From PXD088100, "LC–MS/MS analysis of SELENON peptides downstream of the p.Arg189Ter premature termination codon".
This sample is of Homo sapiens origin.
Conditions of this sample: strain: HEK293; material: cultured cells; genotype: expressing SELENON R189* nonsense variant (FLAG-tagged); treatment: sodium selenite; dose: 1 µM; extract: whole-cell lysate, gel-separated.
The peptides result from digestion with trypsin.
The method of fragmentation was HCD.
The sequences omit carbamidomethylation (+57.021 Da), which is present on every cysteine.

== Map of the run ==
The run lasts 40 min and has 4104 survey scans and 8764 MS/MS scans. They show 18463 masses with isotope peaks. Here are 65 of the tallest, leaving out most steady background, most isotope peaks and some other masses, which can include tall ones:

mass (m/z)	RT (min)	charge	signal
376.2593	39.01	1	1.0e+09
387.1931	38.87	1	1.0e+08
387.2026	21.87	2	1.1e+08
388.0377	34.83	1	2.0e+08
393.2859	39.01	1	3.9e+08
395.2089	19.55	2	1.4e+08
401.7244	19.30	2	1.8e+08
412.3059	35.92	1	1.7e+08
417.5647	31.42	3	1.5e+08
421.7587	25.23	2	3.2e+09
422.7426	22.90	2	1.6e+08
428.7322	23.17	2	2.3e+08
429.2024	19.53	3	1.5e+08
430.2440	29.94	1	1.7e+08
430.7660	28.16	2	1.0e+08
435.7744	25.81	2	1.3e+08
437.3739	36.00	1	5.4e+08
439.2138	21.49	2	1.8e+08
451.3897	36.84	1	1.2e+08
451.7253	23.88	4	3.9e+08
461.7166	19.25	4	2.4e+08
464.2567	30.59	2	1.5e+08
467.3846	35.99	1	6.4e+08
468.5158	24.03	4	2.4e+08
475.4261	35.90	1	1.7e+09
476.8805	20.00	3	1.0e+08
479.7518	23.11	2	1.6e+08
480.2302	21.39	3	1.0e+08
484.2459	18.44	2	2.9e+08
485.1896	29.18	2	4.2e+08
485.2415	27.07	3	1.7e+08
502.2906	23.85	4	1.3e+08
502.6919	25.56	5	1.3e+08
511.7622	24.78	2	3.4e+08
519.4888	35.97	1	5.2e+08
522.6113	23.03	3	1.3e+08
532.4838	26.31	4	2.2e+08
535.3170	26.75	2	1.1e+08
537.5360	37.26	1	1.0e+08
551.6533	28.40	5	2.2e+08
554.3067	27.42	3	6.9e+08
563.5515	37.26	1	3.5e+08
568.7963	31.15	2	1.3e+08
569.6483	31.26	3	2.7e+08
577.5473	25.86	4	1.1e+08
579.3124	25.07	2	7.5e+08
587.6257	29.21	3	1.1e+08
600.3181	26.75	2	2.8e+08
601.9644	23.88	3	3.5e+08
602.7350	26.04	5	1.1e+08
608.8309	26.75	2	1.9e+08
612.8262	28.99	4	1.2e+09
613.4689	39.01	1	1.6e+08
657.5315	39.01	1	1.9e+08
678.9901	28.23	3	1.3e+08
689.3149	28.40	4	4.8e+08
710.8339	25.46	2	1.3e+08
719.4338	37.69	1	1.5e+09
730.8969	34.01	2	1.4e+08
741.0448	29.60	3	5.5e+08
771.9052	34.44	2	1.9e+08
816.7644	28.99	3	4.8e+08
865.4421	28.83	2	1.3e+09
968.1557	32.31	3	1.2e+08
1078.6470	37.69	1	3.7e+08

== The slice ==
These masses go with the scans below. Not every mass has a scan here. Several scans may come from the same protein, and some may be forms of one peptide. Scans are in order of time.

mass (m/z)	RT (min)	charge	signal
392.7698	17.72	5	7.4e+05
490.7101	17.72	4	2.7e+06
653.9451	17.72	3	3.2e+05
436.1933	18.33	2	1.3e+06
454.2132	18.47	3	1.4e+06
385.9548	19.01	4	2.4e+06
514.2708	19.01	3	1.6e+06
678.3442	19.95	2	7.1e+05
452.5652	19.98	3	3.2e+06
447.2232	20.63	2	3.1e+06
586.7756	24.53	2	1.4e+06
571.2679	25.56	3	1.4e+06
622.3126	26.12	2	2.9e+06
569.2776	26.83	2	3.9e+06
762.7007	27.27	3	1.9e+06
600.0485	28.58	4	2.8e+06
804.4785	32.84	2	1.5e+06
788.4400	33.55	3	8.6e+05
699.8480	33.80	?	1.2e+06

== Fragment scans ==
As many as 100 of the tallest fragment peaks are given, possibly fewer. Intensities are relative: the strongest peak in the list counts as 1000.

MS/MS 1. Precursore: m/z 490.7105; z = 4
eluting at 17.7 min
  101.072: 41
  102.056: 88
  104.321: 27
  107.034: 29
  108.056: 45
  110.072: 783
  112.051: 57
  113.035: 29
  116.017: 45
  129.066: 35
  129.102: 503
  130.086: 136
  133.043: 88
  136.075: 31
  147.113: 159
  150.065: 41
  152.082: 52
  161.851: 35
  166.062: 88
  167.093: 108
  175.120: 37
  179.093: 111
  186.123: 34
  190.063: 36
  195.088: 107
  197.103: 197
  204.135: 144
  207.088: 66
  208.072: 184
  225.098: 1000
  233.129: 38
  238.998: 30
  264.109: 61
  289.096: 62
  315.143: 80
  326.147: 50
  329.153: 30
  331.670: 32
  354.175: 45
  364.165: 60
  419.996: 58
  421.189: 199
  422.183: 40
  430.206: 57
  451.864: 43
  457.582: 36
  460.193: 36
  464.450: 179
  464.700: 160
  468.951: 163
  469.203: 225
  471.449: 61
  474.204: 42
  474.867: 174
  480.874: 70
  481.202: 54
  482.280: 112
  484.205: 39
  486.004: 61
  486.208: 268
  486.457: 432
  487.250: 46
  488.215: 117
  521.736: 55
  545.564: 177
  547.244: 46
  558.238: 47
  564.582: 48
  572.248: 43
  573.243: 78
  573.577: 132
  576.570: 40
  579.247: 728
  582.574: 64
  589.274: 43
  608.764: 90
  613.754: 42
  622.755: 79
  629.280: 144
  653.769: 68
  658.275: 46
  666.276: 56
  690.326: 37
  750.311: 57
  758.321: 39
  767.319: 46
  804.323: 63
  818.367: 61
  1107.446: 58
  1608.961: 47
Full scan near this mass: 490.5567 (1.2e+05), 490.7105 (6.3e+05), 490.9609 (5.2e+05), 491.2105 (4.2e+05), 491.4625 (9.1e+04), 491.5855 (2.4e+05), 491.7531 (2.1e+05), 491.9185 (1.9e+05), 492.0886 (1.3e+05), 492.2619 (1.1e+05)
Best match: SHTGDRPYQCEHAGCGK (prob. 99%)
From: Zinc finger protein 143 (ZNF143, P52747)
Annotation:
| m/z | ion |
|---|---|
| 101.072 | imm Q |
| 102.056 | imm E |
| 110.072 | imm H |
| 129.066 | internal AG |
| 129.102 | y1-H2O |
| 130.086 | y1-NH3 |
| 133.043 | imm C(cam) |
| 136.075 | imm Y |
| 147.113 | y1 |
| 186.123 | y2-H2O |
| 197.103 | a2 |
| 204.135 | y2 |
| 207.088 | b2-H2O |
| 225.098 | b2 |
| 289.096 | internal QC |
| 315.143 | y6^2+ |
| 326.147 | b3 |
| 364.165 | y3 |
| 421.189 | y4 |
| 430.206 | internal TGDR |
| 468.951 | y16^4+ |
| 469.203 | y16^4+ iso1 |
| 486.208 | precursor-H2O^4+ |
| 486.457 | precursor-NH3^4+ |
| 488.215 | y12^3+ |
| 521.736 | b9^2+ |
| 545.564 | y14^3+ |
| 579.247 | y15^3+ |
| 629.280 | y6 |
| 653.769 | y11^2+ |
| 666.276 | b11^2+ |
| 758.321 | y7 |

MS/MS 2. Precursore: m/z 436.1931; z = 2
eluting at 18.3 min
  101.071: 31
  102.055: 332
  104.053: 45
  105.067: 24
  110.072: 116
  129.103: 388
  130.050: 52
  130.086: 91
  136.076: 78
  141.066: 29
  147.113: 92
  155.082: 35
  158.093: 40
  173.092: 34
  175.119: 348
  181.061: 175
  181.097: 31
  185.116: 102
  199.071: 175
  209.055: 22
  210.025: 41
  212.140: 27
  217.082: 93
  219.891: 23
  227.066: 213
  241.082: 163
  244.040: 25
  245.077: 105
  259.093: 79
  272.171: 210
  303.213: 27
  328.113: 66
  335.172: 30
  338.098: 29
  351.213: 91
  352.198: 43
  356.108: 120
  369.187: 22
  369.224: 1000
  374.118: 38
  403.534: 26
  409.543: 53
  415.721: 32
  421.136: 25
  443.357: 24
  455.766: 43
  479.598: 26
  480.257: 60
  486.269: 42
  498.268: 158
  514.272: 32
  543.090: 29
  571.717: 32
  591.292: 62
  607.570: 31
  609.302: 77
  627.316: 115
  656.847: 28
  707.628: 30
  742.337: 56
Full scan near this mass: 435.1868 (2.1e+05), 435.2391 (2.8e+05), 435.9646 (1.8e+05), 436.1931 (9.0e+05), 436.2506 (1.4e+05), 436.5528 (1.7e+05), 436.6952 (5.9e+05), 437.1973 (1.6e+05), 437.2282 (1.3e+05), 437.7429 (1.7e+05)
Best match: EDEEPPR (prob. 99%)
From: E3 ubiquitin-protein ligase ZFP91 (ZFP91, Q96JP5) (or a close relative)
Annotation:
| m/z | ion |
|---|---|
| 102.055 | a1 |
| 158.093 | y1-NH3 |
| 175.119 | y1 |
| 217.082 | a2 |
| 227.066 | b2-H2O |
| 241.082 | internal EE-H2O |
| 245.077 | b2 |
| 259.093 | internal EE |
| 272.171 | y2 |
| 351.213 | y3-H2O |
| 352.198 | y3-NH3 |
| 356.108 | b3-H2O |
| 369.224 | y3 |
| 374.118 | b3 |
| 480.257 | y4-H2O |
| 498.268 | y4 |
| 609.302 | y5-H2O |
| 627.316 | y5 |
| 742.337 | y6 |

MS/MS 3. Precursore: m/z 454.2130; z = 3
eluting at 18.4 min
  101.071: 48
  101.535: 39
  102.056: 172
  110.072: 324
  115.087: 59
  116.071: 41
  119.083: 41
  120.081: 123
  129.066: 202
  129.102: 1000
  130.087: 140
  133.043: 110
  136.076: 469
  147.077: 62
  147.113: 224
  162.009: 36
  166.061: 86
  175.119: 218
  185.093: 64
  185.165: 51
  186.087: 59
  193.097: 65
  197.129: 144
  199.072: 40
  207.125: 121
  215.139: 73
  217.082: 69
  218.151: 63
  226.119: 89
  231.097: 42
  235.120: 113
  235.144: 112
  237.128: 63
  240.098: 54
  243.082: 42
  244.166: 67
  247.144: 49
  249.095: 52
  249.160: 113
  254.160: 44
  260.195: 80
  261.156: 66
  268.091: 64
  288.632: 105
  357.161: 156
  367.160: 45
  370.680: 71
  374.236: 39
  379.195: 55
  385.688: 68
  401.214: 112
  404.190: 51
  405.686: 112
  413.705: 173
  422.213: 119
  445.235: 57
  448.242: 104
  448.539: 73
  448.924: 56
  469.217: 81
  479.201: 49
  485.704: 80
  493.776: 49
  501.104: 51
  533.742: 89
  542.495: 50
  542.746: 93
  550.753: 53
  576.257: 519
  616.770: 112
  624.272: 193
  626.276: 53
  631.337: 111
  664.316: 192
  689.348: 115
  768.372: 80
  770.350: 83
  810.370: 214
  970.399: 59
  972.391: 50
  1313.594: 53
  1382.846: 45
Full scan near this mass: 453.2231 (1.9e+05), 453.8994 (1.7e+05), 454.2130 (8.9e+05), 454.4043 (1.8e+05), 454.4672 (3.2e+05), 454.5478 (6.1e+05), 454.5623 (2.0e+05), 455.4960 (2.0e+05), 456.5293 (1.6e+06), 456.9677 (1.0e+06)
Best match: KYVCPHPSCGR (prob. 99%)
From: E3 ubiquitin-protein ligase ZFP91 (ZFP91, Q96JP5)
Annotation:
| m/z | ion |
|---|---|
| 110.072 | imm H |
| 133.043 | imm C(cam) |
| 136.076 | imm Y |
| 175.119 | y1 |
| 231.097 | y4-H2O^2+ |
| 288.632 | y5^2+ |
| 357.161 | y6^2+ |
| 405.686 | y7^2+ |
| 448.539 | precursor-NH3^3+ |
| 479.201 | y4 |
| 485.704 | y8^2+ |
| 576.257 | y5 |
| 616.770 | y10^2+ |
| 810.370 | y7 |
| 970.399 | y8 |

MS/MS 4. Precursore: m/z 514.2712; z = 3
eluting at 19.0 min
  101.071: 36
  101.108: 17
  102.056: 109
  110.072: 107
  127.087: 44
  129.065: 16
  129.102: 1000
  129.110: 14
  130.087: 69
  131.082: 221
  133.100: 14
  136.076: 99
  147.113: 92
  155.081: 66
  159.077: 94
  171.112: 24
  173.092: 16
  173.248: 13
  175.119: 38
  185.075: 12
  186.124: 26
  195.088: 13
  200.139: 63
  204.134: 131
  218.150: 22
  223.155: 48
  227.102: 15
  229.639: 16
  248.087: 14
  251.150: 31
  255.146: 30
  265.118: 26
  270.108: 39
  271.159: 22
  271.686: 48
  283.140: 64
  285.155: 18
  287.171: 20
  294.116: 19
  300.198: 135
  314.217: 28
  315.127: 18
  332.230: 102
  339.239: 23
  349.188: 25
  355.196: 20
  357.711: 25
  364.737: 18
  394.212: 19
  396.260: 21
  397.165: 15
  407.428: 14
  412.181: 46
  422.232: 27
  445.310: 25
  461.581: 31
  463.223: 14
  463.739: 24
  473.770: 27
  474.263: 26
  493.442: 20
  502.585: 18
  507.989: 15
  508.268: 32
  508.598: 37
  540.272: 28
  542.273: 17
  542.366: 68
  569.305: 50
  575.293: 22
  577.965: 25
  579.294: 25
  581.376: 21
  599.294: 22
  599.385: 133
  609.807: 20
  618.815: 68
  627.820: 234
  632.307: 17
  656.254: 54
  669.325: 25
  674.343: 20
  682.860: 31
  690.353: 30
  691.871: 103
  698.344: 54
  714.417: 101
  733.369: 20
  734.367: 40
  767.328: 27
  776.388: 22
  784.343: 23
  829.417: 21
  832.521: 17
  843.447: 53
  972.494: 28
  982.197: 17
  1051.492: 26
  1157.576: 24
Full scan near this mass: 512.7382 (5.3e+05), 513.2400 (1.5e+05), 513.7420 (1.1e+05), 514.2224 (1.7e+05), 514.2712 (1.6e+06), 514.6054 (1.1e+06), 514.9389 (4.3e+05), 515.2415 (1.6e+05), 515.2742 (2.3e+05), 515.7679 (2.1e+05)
Best match: SAKPGQEEDGPLKGK (prob. 99%)
From: Transcription initiation factor TFIID subunit 6 (TAF6, P49848)
Annotation:
| m/z | ion |
|---|---|
| 101.071 | imm Q |
| 101.108 | imm K |
| 102.056 | imm E |
| 127.087 | internal PG-CO |
| 129.102 | y1-H2O |
| 130.087 | y1-NH3 |
| 131.082 | a2 |
| 147.113 | y1 |
| 155.081 | internal PG |
| 159.077 | b2 |
| 186.124 | y2-H2O |
| 200.139 | internal AK |
| 204.134 | y2 |
| 270.108 | internal DGP |
| 271.686 | y5^2+ |
| 283.140 | internal PGQ |
| 285.155 | b6^2+ |
| 287.171 | b3 |
| 300.198 | y6^2+ |
| 314.217 | y3-H2O |
| 315.127 | internal GQE |
| 332.230 | y3 |
| 339.239 | internal PLK |
| 357.711 | y7^2+ |
| 396.260 | internal GPLK |
| 412.181 | internal PGQE |
| 422.232 | y8^2+ |
| 445.310 | y4 |
| 461.581 | y13^3+ |
| 508.268 | precursor-H2O^3+ |
| 508.598 | precursor-NH3^3+ |
| 542.273 | y10-NH3^2+ |
| 542.366 | y5 |
| 569.305 | b6 |
| 579.294 | y11^2+ |
| 599.385 | y6 |
| 618.815 | y12-H2O^2+ |
| 627.820 | y12^2+ |
| 656.254 | internal PGQEED |
| 682.860 | y13-H2O^2+ |
| 691.871 | y13^2+ |
| 698.344 | b7 |
| 714.417 | y7 |
| 843.447 | y8 |
| 972.494 | y9 |
| 1157.576 | y11 |

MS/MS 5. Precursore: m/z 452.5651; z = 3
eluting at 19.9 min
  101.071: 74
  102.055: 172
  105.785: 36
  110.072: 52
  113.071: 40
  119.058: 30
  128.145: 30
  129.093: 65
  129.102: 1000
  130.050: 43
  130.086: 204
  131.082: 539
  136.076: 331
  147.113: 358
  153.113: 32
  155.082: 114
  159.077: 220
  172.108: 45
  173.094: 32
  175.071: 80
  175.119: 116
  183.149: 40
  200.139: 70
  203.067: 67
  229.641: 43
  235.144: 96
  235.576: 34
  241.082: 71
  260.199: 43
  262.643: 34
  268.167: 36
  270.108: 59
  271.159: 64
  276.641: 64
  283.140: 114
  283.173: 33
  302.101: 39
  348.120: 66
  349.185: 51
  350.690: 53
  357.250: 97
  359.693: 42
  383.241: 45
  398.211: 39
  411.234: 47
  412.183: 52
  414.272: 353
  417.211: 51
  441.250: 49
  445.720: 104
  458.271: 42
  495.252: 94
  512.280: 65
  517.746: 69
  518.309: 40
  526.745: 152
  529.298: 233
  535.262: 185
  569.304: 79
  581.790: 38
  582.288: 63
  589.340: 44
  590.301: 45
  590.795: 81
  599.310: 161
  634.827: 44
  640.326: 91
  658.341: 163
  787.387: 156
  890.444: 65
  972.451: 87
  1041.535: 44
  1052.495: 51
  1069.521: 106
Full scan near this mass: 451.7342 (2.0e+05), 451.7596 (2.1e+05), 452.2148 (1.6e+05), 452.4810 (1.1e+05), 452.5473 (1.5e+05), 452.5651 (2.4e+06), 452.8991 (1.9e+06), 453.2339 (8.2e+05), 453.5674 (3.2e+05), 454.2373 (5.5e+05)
Against scan 4, this peptide measures about 185.12 Da lighter. Recurring here: scan 4's b2, b6 and y1. Shifted by that mass: that scan's y4 to 260.199 (y2 here), y5 to 357.250 (y3 here), y6 to 414.272 (y4 here), y7 to 529.298 (y5 here), y8 to 658.341 (y6 here).
Best match: SAKPGQEEDGPLK (prob. 99%)
From: Transcription initiation factor TFIID subunit 6 (TAF6, P49848)
Annotation:
| m/z | ion |
|---|---|
| 101.071 | imm Q |
| 102.055 | imm E |
| 129.102 | y1-H2O |
| 130.086 | y1-NH3 |
| 131.082 | a2 |
| 147.113 | y1 |
| 155.082 | internal PG |
| 159.077 | b2 |
| 200.139 | internal AK |
| 260.199 | y2 |
| 268.167 | internal GPL |
| 270.108 | internal DGP |
| 276.641 | b6-NH3^2+ |
| 283.140 | internal PGQ |
| 302.101 | internal EDG |
| 357.250 | y3 |
| 411.234 | internal KPGQ |
| 412.183 | internal PGQE |
| 414.272 | y4 |
| 441.250 | b5 |
| 526.745 | y10-NH3^2+ |
| 529.298 | y5 |
| 535.262 | y10^2+ |
| 569.304 | b6 |
| 590.301 | y11-H2O^2+ |
| 590.795 | y11-NH3^2+ |
| 599.310 | y11^2+ |
| 634.827 | y12^2+ |
| 640.326 | y6-H2O |
| 658.341 | y6 |
| 787.387 | y7 |
| 1052.495 | y10-NH3 |
| 1069.521 | y10 |

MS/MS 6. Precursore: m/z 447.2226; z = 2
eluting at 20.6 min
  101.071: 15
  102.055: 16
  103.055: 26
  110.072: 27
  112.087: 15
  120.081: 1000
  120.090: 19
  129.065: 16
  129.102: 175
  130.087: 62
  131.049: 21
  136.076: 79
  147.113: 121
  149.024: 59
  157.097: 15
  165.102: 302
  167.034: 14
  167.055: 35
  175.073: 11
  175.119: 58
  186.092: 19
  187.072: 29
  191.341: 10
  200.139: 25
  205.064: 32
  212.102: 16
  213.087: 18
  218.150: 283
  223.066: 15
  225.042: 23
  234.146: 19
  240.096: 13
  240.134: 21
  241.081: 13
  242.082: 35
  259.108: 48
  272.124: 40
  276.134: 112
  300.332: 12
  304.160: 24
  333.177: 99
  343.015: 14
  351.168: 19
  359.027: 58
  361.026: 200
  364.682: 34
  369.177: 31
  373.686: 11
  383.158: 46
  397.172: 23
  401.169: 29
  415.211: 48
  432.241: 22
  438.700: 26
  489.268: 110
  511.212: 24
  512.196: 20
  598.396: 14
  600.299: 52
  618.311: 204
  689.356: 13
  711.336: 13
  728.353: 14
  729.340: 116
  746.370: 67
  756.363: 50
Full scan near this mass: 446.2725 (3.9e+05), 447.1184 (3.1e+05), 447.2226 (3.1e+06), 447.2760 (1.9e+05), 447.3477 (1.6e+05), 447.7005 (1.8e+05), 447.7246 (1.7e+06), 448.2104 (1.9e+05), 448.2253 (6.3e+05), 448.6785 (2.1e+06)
Best match: FQEGVDAK (prob. 99%)
From: Junctophilin-1 (JPH1, Q9HDC5)
Annotation:
| m/z | ion |
|---|---|
| 101.071 | imm Q |
| 102.055 | imm E |
| 120.081 | imm F |
| 129.102 | y1-H2O |
| 130.087 | y1-NH3 |
| 147.113 | y1 |
| 157.097 | internal GV |
| 187.072 | internal EG |
| 200.139 | y2-H2O |
| 218.150 | y2 |
| 259.108 | b2-NH3 |
| 272.124 | internal GVD |
| 276.134 | b2 |
| 333.177 | y3 |
| 364.682 | y7-H2O^2+ |
| 373.686 | y7^2+ |
| 401.169 | internal EGVD |
| 432.241 | y4 |
| 489.268 | y5 |
| 600.299 | y6-H2O |
| 618.311 | y6 |
| 728.353 | y7-H2O |
| 729.340 | y7-NH3 |
| 746.370 | y7 |

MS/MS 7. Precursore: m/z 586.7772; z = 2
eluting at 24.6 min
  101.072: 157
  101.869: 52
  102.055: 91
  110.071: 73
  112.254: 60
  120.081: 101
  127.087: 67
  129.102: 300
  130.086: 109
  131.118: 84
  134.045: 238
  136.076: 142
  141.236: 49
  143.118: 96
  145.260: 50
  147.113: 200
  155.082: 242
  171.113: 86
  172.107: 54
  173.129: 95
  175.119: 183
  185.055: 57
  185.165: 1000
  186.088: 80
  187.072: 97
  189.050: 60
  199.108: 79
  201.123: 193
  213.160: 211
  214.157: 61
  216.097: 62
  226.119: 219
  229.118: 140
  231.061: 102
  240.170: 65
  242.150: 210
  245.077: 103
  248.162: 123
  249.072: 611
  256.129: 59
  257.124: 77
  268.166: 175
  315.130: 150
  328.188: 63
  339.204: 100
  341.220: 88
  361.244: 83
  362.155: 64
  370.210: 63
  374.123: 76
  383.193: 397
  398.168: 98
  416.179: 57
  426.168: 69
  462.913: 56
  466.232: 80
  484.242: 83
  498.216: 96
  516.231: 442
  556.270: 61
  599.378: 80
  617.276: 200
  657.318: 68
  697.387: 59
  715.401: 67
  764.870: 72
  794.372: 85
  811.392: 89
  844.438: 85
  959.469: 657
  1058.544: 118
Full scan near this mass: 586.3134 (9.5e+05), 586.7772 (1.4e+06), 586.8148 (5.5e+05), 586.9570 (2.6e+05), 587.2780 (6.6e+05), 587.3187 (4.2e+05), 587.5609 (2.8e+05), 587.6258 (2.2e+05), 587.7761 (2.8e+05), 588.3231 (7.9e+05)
Best match: IQQGETPGLDD (prob. 99%)
From: Zinc finger protein 143 (ZNF143, P52747)
Annotation:
| m/z | ion |
|---|---|
| 101.072 | imm Q |
| 102.055 | imm E |
| 134.045 | y1 |
| 214.157 | a2 |
| 231.061 | y2-H2O |
| 242.150 | b2 |
| 249.072 | y2 |
| 256.129 | internal TPG |
| 268.166 | internal PGL |
| 315.130 | internal QGE |
| 362.155 | y3 |
| 370.210 | b3 |
| 383.193 | internal PGLD |
| 416.179 | internal QGET |
| 498.216 | y5-H2O |
| 516.231 | y5 |
| 556.270 | b5 |
| 617.276 | y6 |
| 657.318 | b6 |
| 794.372 | b8-NH3 |
| 811.392 | b8 |
Probably co-isolated: LVDEEPQLTK/2 at m/z 586.31, with y1 147.113, b2 213.160, y2 248.162, b3 328.188, y3 361.244, y6 715.401, y7 844.438, y8 959.469

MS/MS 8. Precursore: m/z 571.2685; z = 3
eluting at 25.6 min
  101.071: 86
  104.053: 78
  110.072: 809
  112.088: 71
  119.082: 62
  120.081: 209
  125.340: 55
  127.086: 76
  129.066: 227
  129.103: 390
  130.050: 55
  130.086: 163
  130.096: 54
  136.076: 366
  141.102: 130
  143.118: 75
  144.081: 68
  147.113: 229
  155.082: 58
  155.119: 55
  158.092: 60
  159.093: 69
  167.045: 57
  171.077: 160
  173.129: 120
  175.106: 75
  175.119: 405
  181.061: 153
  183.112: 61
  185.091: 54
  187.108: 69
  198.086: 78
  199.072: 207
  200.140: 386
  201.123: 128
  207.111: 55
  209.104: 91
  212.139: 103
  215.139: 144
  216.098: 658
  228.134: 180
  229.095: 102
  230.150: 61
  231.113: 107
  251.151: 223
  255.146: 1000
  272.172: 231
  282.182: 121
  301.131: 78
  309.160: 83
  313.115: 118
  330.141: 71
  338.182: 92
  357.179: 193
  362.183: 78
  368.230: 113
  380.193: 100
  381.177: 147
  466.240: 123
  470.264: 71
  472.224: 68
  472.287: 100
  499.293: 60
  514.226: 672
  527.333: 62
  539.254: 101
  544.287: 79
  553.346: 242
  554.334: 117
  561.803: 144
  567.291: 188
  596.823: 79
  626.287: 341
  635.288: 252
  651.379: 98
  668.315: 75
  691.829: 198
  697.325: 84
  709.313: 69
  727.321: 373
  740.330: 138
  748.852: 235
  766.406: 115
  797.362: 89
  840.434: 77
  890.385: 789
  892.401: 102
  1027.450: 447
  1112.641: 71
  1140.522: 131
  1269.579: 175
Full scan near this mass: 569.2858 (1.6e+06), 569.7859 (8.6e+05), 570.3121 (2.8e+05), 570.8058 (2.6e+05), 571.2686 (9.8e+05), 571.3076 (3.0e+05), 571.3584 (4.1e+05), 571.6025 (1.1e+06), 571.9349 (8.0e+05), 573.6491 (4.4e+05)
Best match: TNNIELHYCTGAYR (prob. 99%)
From: Integrator complex subunit 13 (INTS13, Q9NVM9)
Annotation:
| m/z | ion |
|---|---|
| 101.071 | internal GA-CO |
| 110.072 | imm H |
| 112.088 | imm R-NH3 |
| 129.066 | internal GA |
| 136.076 | imm Y |
| 158.092 | y1-NH3 |
| 175.119 | y1 |
| 198.086 | b2-H2O |
| 199.072 | b2-NH3 |
| 200.140 | internal NI-CO |
| 216.098 | b2 |
| 228.134 | internal NI |
| 229.095 | internal NN |
| 251.151 | internal LH |
| 301.131 | internal HY |
| 313.115 | b3-NH3 |
| 330.141 | b3 |
| 338.182 | y2 |
| 357.179 | internal NIE |
| 362.183 | internal ELH-H2O |
| 380.193 | internal ELH |
| 466.240 | y4 |
| 470.264 | internal NIEL |
| 514.226 | y8^2+ |
| 567.291 | y5 |
| 626.287 | y10-H2O^2+ |
| 635.288 | y10^2+ |
| 691.829 | y11^2+ |
| 709.313 | y6-H2O |
| 727.321 | y6 |
| 740.330 | y12-NH3^2+ |
| 748.852 | y12^2+ |
| 797.362 | y13-NH3^2+ |
| 890.385 | y7 |
| 1027.450 | y8 |
| 1140.522 | y9 |
| 1269.579 | y10 |

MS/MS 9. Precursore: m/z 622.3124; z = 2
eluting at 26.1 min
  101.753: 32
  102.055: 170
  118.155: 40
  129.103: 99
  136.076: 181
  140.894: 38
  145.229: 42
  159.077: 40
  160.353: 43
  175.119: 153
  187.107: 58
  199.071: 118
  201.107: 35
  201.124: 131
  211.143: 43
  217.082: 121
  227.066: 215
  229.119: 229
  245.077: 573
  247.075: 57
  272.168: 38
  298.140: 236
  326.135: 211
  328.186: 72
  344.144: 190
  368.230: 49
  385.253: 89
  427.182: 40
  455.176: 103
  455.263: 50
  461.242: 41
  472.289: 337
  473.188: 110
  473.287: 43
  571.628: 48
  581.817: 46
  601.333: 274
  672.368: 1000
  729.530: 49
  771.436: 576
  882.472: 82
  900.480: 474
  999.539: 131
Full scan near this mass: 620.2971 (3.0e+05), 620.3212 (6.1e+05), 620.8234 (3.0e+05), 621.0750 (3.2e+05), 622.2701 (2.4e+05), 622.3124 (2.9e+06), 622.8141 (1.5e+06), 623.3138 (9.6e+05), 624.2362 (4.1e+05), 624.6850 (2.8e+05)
Best match: EDVEVAESPLR (prob. 99%)
From: Nuclear pore complex protein Nup88 (NUP88, Q99567)
Annotation:
| m/z | ion |
|---|---|
| 102.055 | a1 |
| 175.119 | y1 |
| 201.124 | internal VE-CO |
| 211.143 | internal PL |
| 217.082 | a2 |
| 227.066 | b2-H2O |
| 229.119 | internal VE |
| 245.077 | b2 |
| 326.135 | b3-H2O |
| 328.186 | internal VEV |
| 344.144 | b3 |
| 368.230 | y3-NH3 |
| 385.253 | y3 |
| 455.176 | b4-H2O |
| 455.263 | y4-NH3 |
| 472.289 | y4 |
| 473.188 | b4 |
| 601.333 | y5 |
| 672.368 | y6 |
| 771.436 | y7 |
| 882.472 | y8-H2O |
| 900.480 | y8 |
| 999.539 | y9 |

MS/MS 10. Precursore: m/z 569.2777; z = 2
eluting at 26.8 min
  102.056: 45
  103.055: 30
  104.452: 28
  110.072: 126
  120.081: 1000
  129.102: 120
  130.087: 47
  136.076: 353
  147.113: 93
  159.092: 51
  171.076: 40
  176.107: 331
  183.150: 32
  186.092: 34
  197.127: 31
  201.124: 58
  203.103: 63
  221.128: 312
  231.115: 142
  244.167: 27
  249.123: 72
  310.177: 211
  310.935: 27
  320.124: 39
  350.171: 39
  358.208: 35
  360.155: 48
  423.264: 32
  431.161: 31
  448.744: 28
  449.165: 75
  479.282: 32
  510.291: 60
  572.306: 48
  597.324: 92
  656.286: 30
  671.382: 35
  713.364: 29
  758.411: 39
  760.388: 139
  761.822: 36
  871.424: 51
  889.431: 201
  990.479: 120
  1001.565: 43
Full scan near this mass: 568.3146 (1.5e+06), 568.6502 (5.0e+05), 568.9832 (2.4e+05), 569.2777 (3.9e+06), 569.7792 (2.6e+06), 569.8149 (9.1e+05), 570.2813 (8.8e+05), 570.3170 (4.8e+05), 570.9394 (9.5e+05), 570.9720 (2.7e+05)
Best match: FTEYSSLYK (prob. 99%)
From: Zinc finger protein 143 (ZNF143, P52747) (or a close relative)
Annotation:
| m/z | ion |
|---|---|
| 102.056 | imm E |
| 120.081 | imm F |
| 129.102 | y1-H2O |
| 130.087 | y1-NH3 |
| 136.076 | imm Y |
| 147.113 | y1 |
| 201.124 | internal SL |
| 221.128 | a2 |
| 231.115 | b2-H2O |
| 249.123 | b2 |
| 310.177 | y2 |
| 350.171 | a3 |
| 360.155 | b3-H2O |
| 423.264 | y3 |
| 510.291 | y4 |
| 597.324 | y5 |
| 760.388 | y6 |
| 871.424 | y7-H2O |
| 889.431 | y7 |
| 990.479 | y8 |

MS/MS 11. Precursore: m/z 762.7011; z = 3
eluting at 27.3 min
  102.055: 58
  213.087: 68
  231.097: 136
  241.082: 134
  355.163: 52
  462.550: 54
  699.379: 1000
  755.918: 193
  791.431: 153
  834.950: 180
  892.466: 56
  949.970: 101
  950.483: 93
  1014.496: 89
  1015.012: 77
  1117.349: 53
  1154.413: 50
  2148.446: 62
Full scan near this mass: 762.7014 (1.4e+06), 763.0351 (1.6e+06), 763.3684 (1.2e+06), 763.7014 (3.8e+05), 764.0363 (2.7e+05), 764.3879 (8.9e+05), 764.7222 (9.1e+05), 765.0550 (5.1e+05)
Best match: EEEDDSALPQEVSIAASRPSR (prob. 90%)
From: E3 ubiquitin-protein ligase ZFP91 (ZFP91, Q96JP5)
Annotation:
| m/z | ion |
|---|---|
| 102.055 | a1 |
| 231.097 | a2 |
| 241.082 | b2-H2O |
| 699.379 | y13^2+ |
| 755.918 | y14^2+ |
| 791.431 | y15^2+ |
| 834.950 | y16^2+ |
| 892.466 | y17^2+ |
| 949.970 | y18^2+ |
| 1014.496 | y19^2+ |

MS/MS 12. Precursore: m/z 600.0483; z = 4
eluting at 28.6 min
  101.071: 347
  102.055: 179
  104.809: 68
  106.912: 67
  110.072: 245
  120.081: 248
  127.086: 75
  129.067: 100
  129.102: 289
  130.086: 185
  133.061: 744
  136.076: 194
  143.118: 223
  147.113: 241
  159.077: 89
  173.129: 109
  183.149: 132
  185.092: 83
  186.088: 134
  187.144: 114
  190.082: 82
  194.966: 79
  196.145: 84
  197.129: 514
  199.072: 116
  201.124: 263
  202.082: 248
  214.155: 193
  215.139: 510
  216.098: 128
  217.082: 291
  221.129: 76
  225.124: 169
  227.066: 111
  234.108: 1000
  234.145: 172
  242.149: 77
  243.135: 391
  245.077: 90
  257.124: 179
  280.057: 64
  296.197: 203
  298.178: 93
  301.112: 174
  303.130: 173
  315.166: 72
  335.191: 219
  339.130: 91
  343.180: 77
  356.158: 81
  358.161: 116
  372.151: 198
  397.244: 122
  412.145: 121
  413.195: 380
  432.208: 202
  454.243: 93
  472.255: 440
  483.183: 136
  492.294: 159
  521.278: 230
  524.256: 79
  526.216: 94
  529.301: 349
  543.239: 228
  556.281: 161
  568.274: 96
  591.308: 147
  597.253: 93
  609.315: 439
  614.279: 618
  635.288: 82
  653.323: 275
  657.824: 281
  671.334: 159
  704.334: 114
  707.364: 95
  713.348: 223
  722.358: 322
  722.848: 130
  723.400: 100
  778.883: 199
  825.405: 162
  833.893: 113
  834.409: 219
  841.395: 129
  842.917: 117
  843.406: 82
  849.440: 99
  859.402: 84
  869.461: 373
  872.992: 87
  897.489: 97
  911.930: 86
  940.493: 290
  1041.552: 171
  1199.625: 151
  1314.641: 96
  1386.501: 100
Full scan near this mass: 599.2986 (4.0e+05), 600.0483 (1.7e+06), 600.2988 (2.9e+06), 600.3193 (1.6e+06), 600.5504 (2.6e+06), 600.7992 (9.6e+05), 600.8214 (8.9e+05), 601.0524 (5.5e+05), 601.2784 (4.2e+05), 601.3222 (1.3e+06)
Best match: LEDGQAVQLEDGTTAFIHHTSK (prob. 99%)
From: Zinc finger protein 143 (ZNF143, P52747)
Annotation:
| m/z | ion |
|---|---|
| 101.071 | imm Q |
| 102.055 | imm E |
| 110.072 | imm H |
| 120.081 | imm F |
| 129.102 | y1-H2O |
| 130.086 | y1-NH3 |
| 147.113 | y1 |
| 215.139 | a2 |
| 225.124 | b2-H2O |
| 234.145 | y2 |
| 243.135 | b2 |
| 257.124 | internal GQA |
| 301.112 | internal DGQ |
| 335.191 | y3 |
| 358.161 | b3 |
| 372.151 | internal DGQA |
| 454.243 | y4-H2O |
| 472.255 | y4 |
| 521.278 | y9^2+ |
| 526.216 | b5-NH3 |
| 543.239 | b5 |
| 591.308 | y5-H2O |
| 597.253 | b6-NH3 |
| 609.315 | y5 |
| 614.279 | b6 |
| 657.824 | y12^2+ |
| 713.348 | b7 |
| 722.358 | y13^2+ |
| 778.883 | y14^2+ |
| 834.409 | y15-NH3^2+ |
| 841.395 | b8 |
| 842.917 | y15^2+ |
| 869.461 | y7 |
| 940.493 | y8 |
| 1041.552 | y9 |
| 1199.625 | y11 |
| 1314.641 | y12 |

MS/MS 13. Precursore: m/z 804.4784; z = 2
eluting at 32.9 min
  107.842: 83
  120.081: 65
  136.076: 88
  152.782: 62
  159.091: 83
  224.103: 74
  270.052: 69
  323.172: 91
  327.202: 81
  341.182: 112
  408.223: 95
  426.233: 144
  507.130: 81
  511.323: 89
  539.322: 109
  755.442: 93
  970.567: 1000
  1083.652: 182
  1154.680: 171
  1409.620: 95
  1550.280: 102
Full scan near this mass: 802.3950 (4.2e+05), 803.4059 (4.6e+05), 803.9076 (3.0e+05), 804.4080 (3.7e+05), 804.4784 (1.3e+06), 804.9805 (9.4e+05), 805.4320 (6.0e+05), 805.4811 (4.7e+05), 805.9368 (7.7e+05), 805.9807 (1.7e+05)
Best match: VPGSIALPVQTLVSAR (prob. 90%)
From: Transcription initiation factor TFIID subunit 6 (TAF6, P49848)
Annotation:
| m/z | ion |
|---|---|
| 323.172 | b4-H2O |
| 341.182 | b4 |
| 426.233 | internal PVQT |
| 539.322 | internal PVQTL |
| 970.567 | y9 |
| 1083.652 | y10 |
| 1154.680 | y11 |

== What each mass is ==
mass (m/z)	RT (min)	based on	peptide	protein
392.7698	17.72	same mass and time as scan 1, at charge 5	SHTGDRPYQCEHAGCGK	ZNF143
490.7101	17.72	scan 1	SHTGDRPYQCEHAGCGK	ZNF143
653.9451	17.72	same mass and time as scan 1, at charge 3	SHTGDRPYQCEHAGCGK	ZNF143
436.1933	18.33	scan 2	EDEEPPR	ZFP91 (or a close relative)
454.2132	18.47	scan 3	KYVCPHPSCGR	ZFP91
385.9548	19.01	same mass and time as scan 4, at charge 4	SAKPGQEEDGPLKGK	TAF6
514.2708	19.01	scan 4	SAKPGQEEDGPLKGK	TAF6
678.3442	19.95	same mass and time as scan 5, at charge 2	SAKPGQEEDGPLK	TAF6
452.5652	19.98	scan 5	SAKPGQEEDGPLK	TAF6
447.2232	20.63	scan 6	FQEGVDAK	JPH1
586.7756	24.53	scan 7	IQQGETPGLDD	ZNF143
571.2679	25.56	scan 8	TNNIELHYCTGAYR	INTS13
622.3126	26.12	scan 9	EDVEVAESPLR	NUP88
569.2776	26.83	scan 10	FTEYSSLYK	ZNF143 (or a close relative)
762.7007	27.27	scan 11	EEEDDSALPQEVSIAASRPSR	ZFP91
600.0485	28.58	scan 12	LEDGQAVQLEDGTTAFIHHTSK	ZNF143
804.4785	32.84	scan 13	VPGSIALPVQTLVSAR	TAF6
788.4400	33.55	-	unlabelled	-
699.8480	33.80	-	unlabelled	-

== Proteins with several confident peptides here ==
- Scans 1, 7, 10 and 12: 4 peptides of Zinc finger protein 143 (ZNF143, P52747). These scans cover residues 103-124, 260-276, 398-406 and 628-638 of its 638 residues. 1 of the peptides could also come from a close relative.
- Scans 2, 3 and 11: 3 peptides of E3 ubiquitin-protein ligase ZFP91 (ZFP91, Q96JP5). These scans cover residues 130-150, 279-285 and 341-351 of its 570 residues. 1 of the peptides could also come from a close relative.
- Scans 4, 5 and 13: 3 peptides of Transcription initiation factor TFIID subunit 6 (TAF6, P49848). These scans cover residues 167-181 and 509-524 of its 677 residues.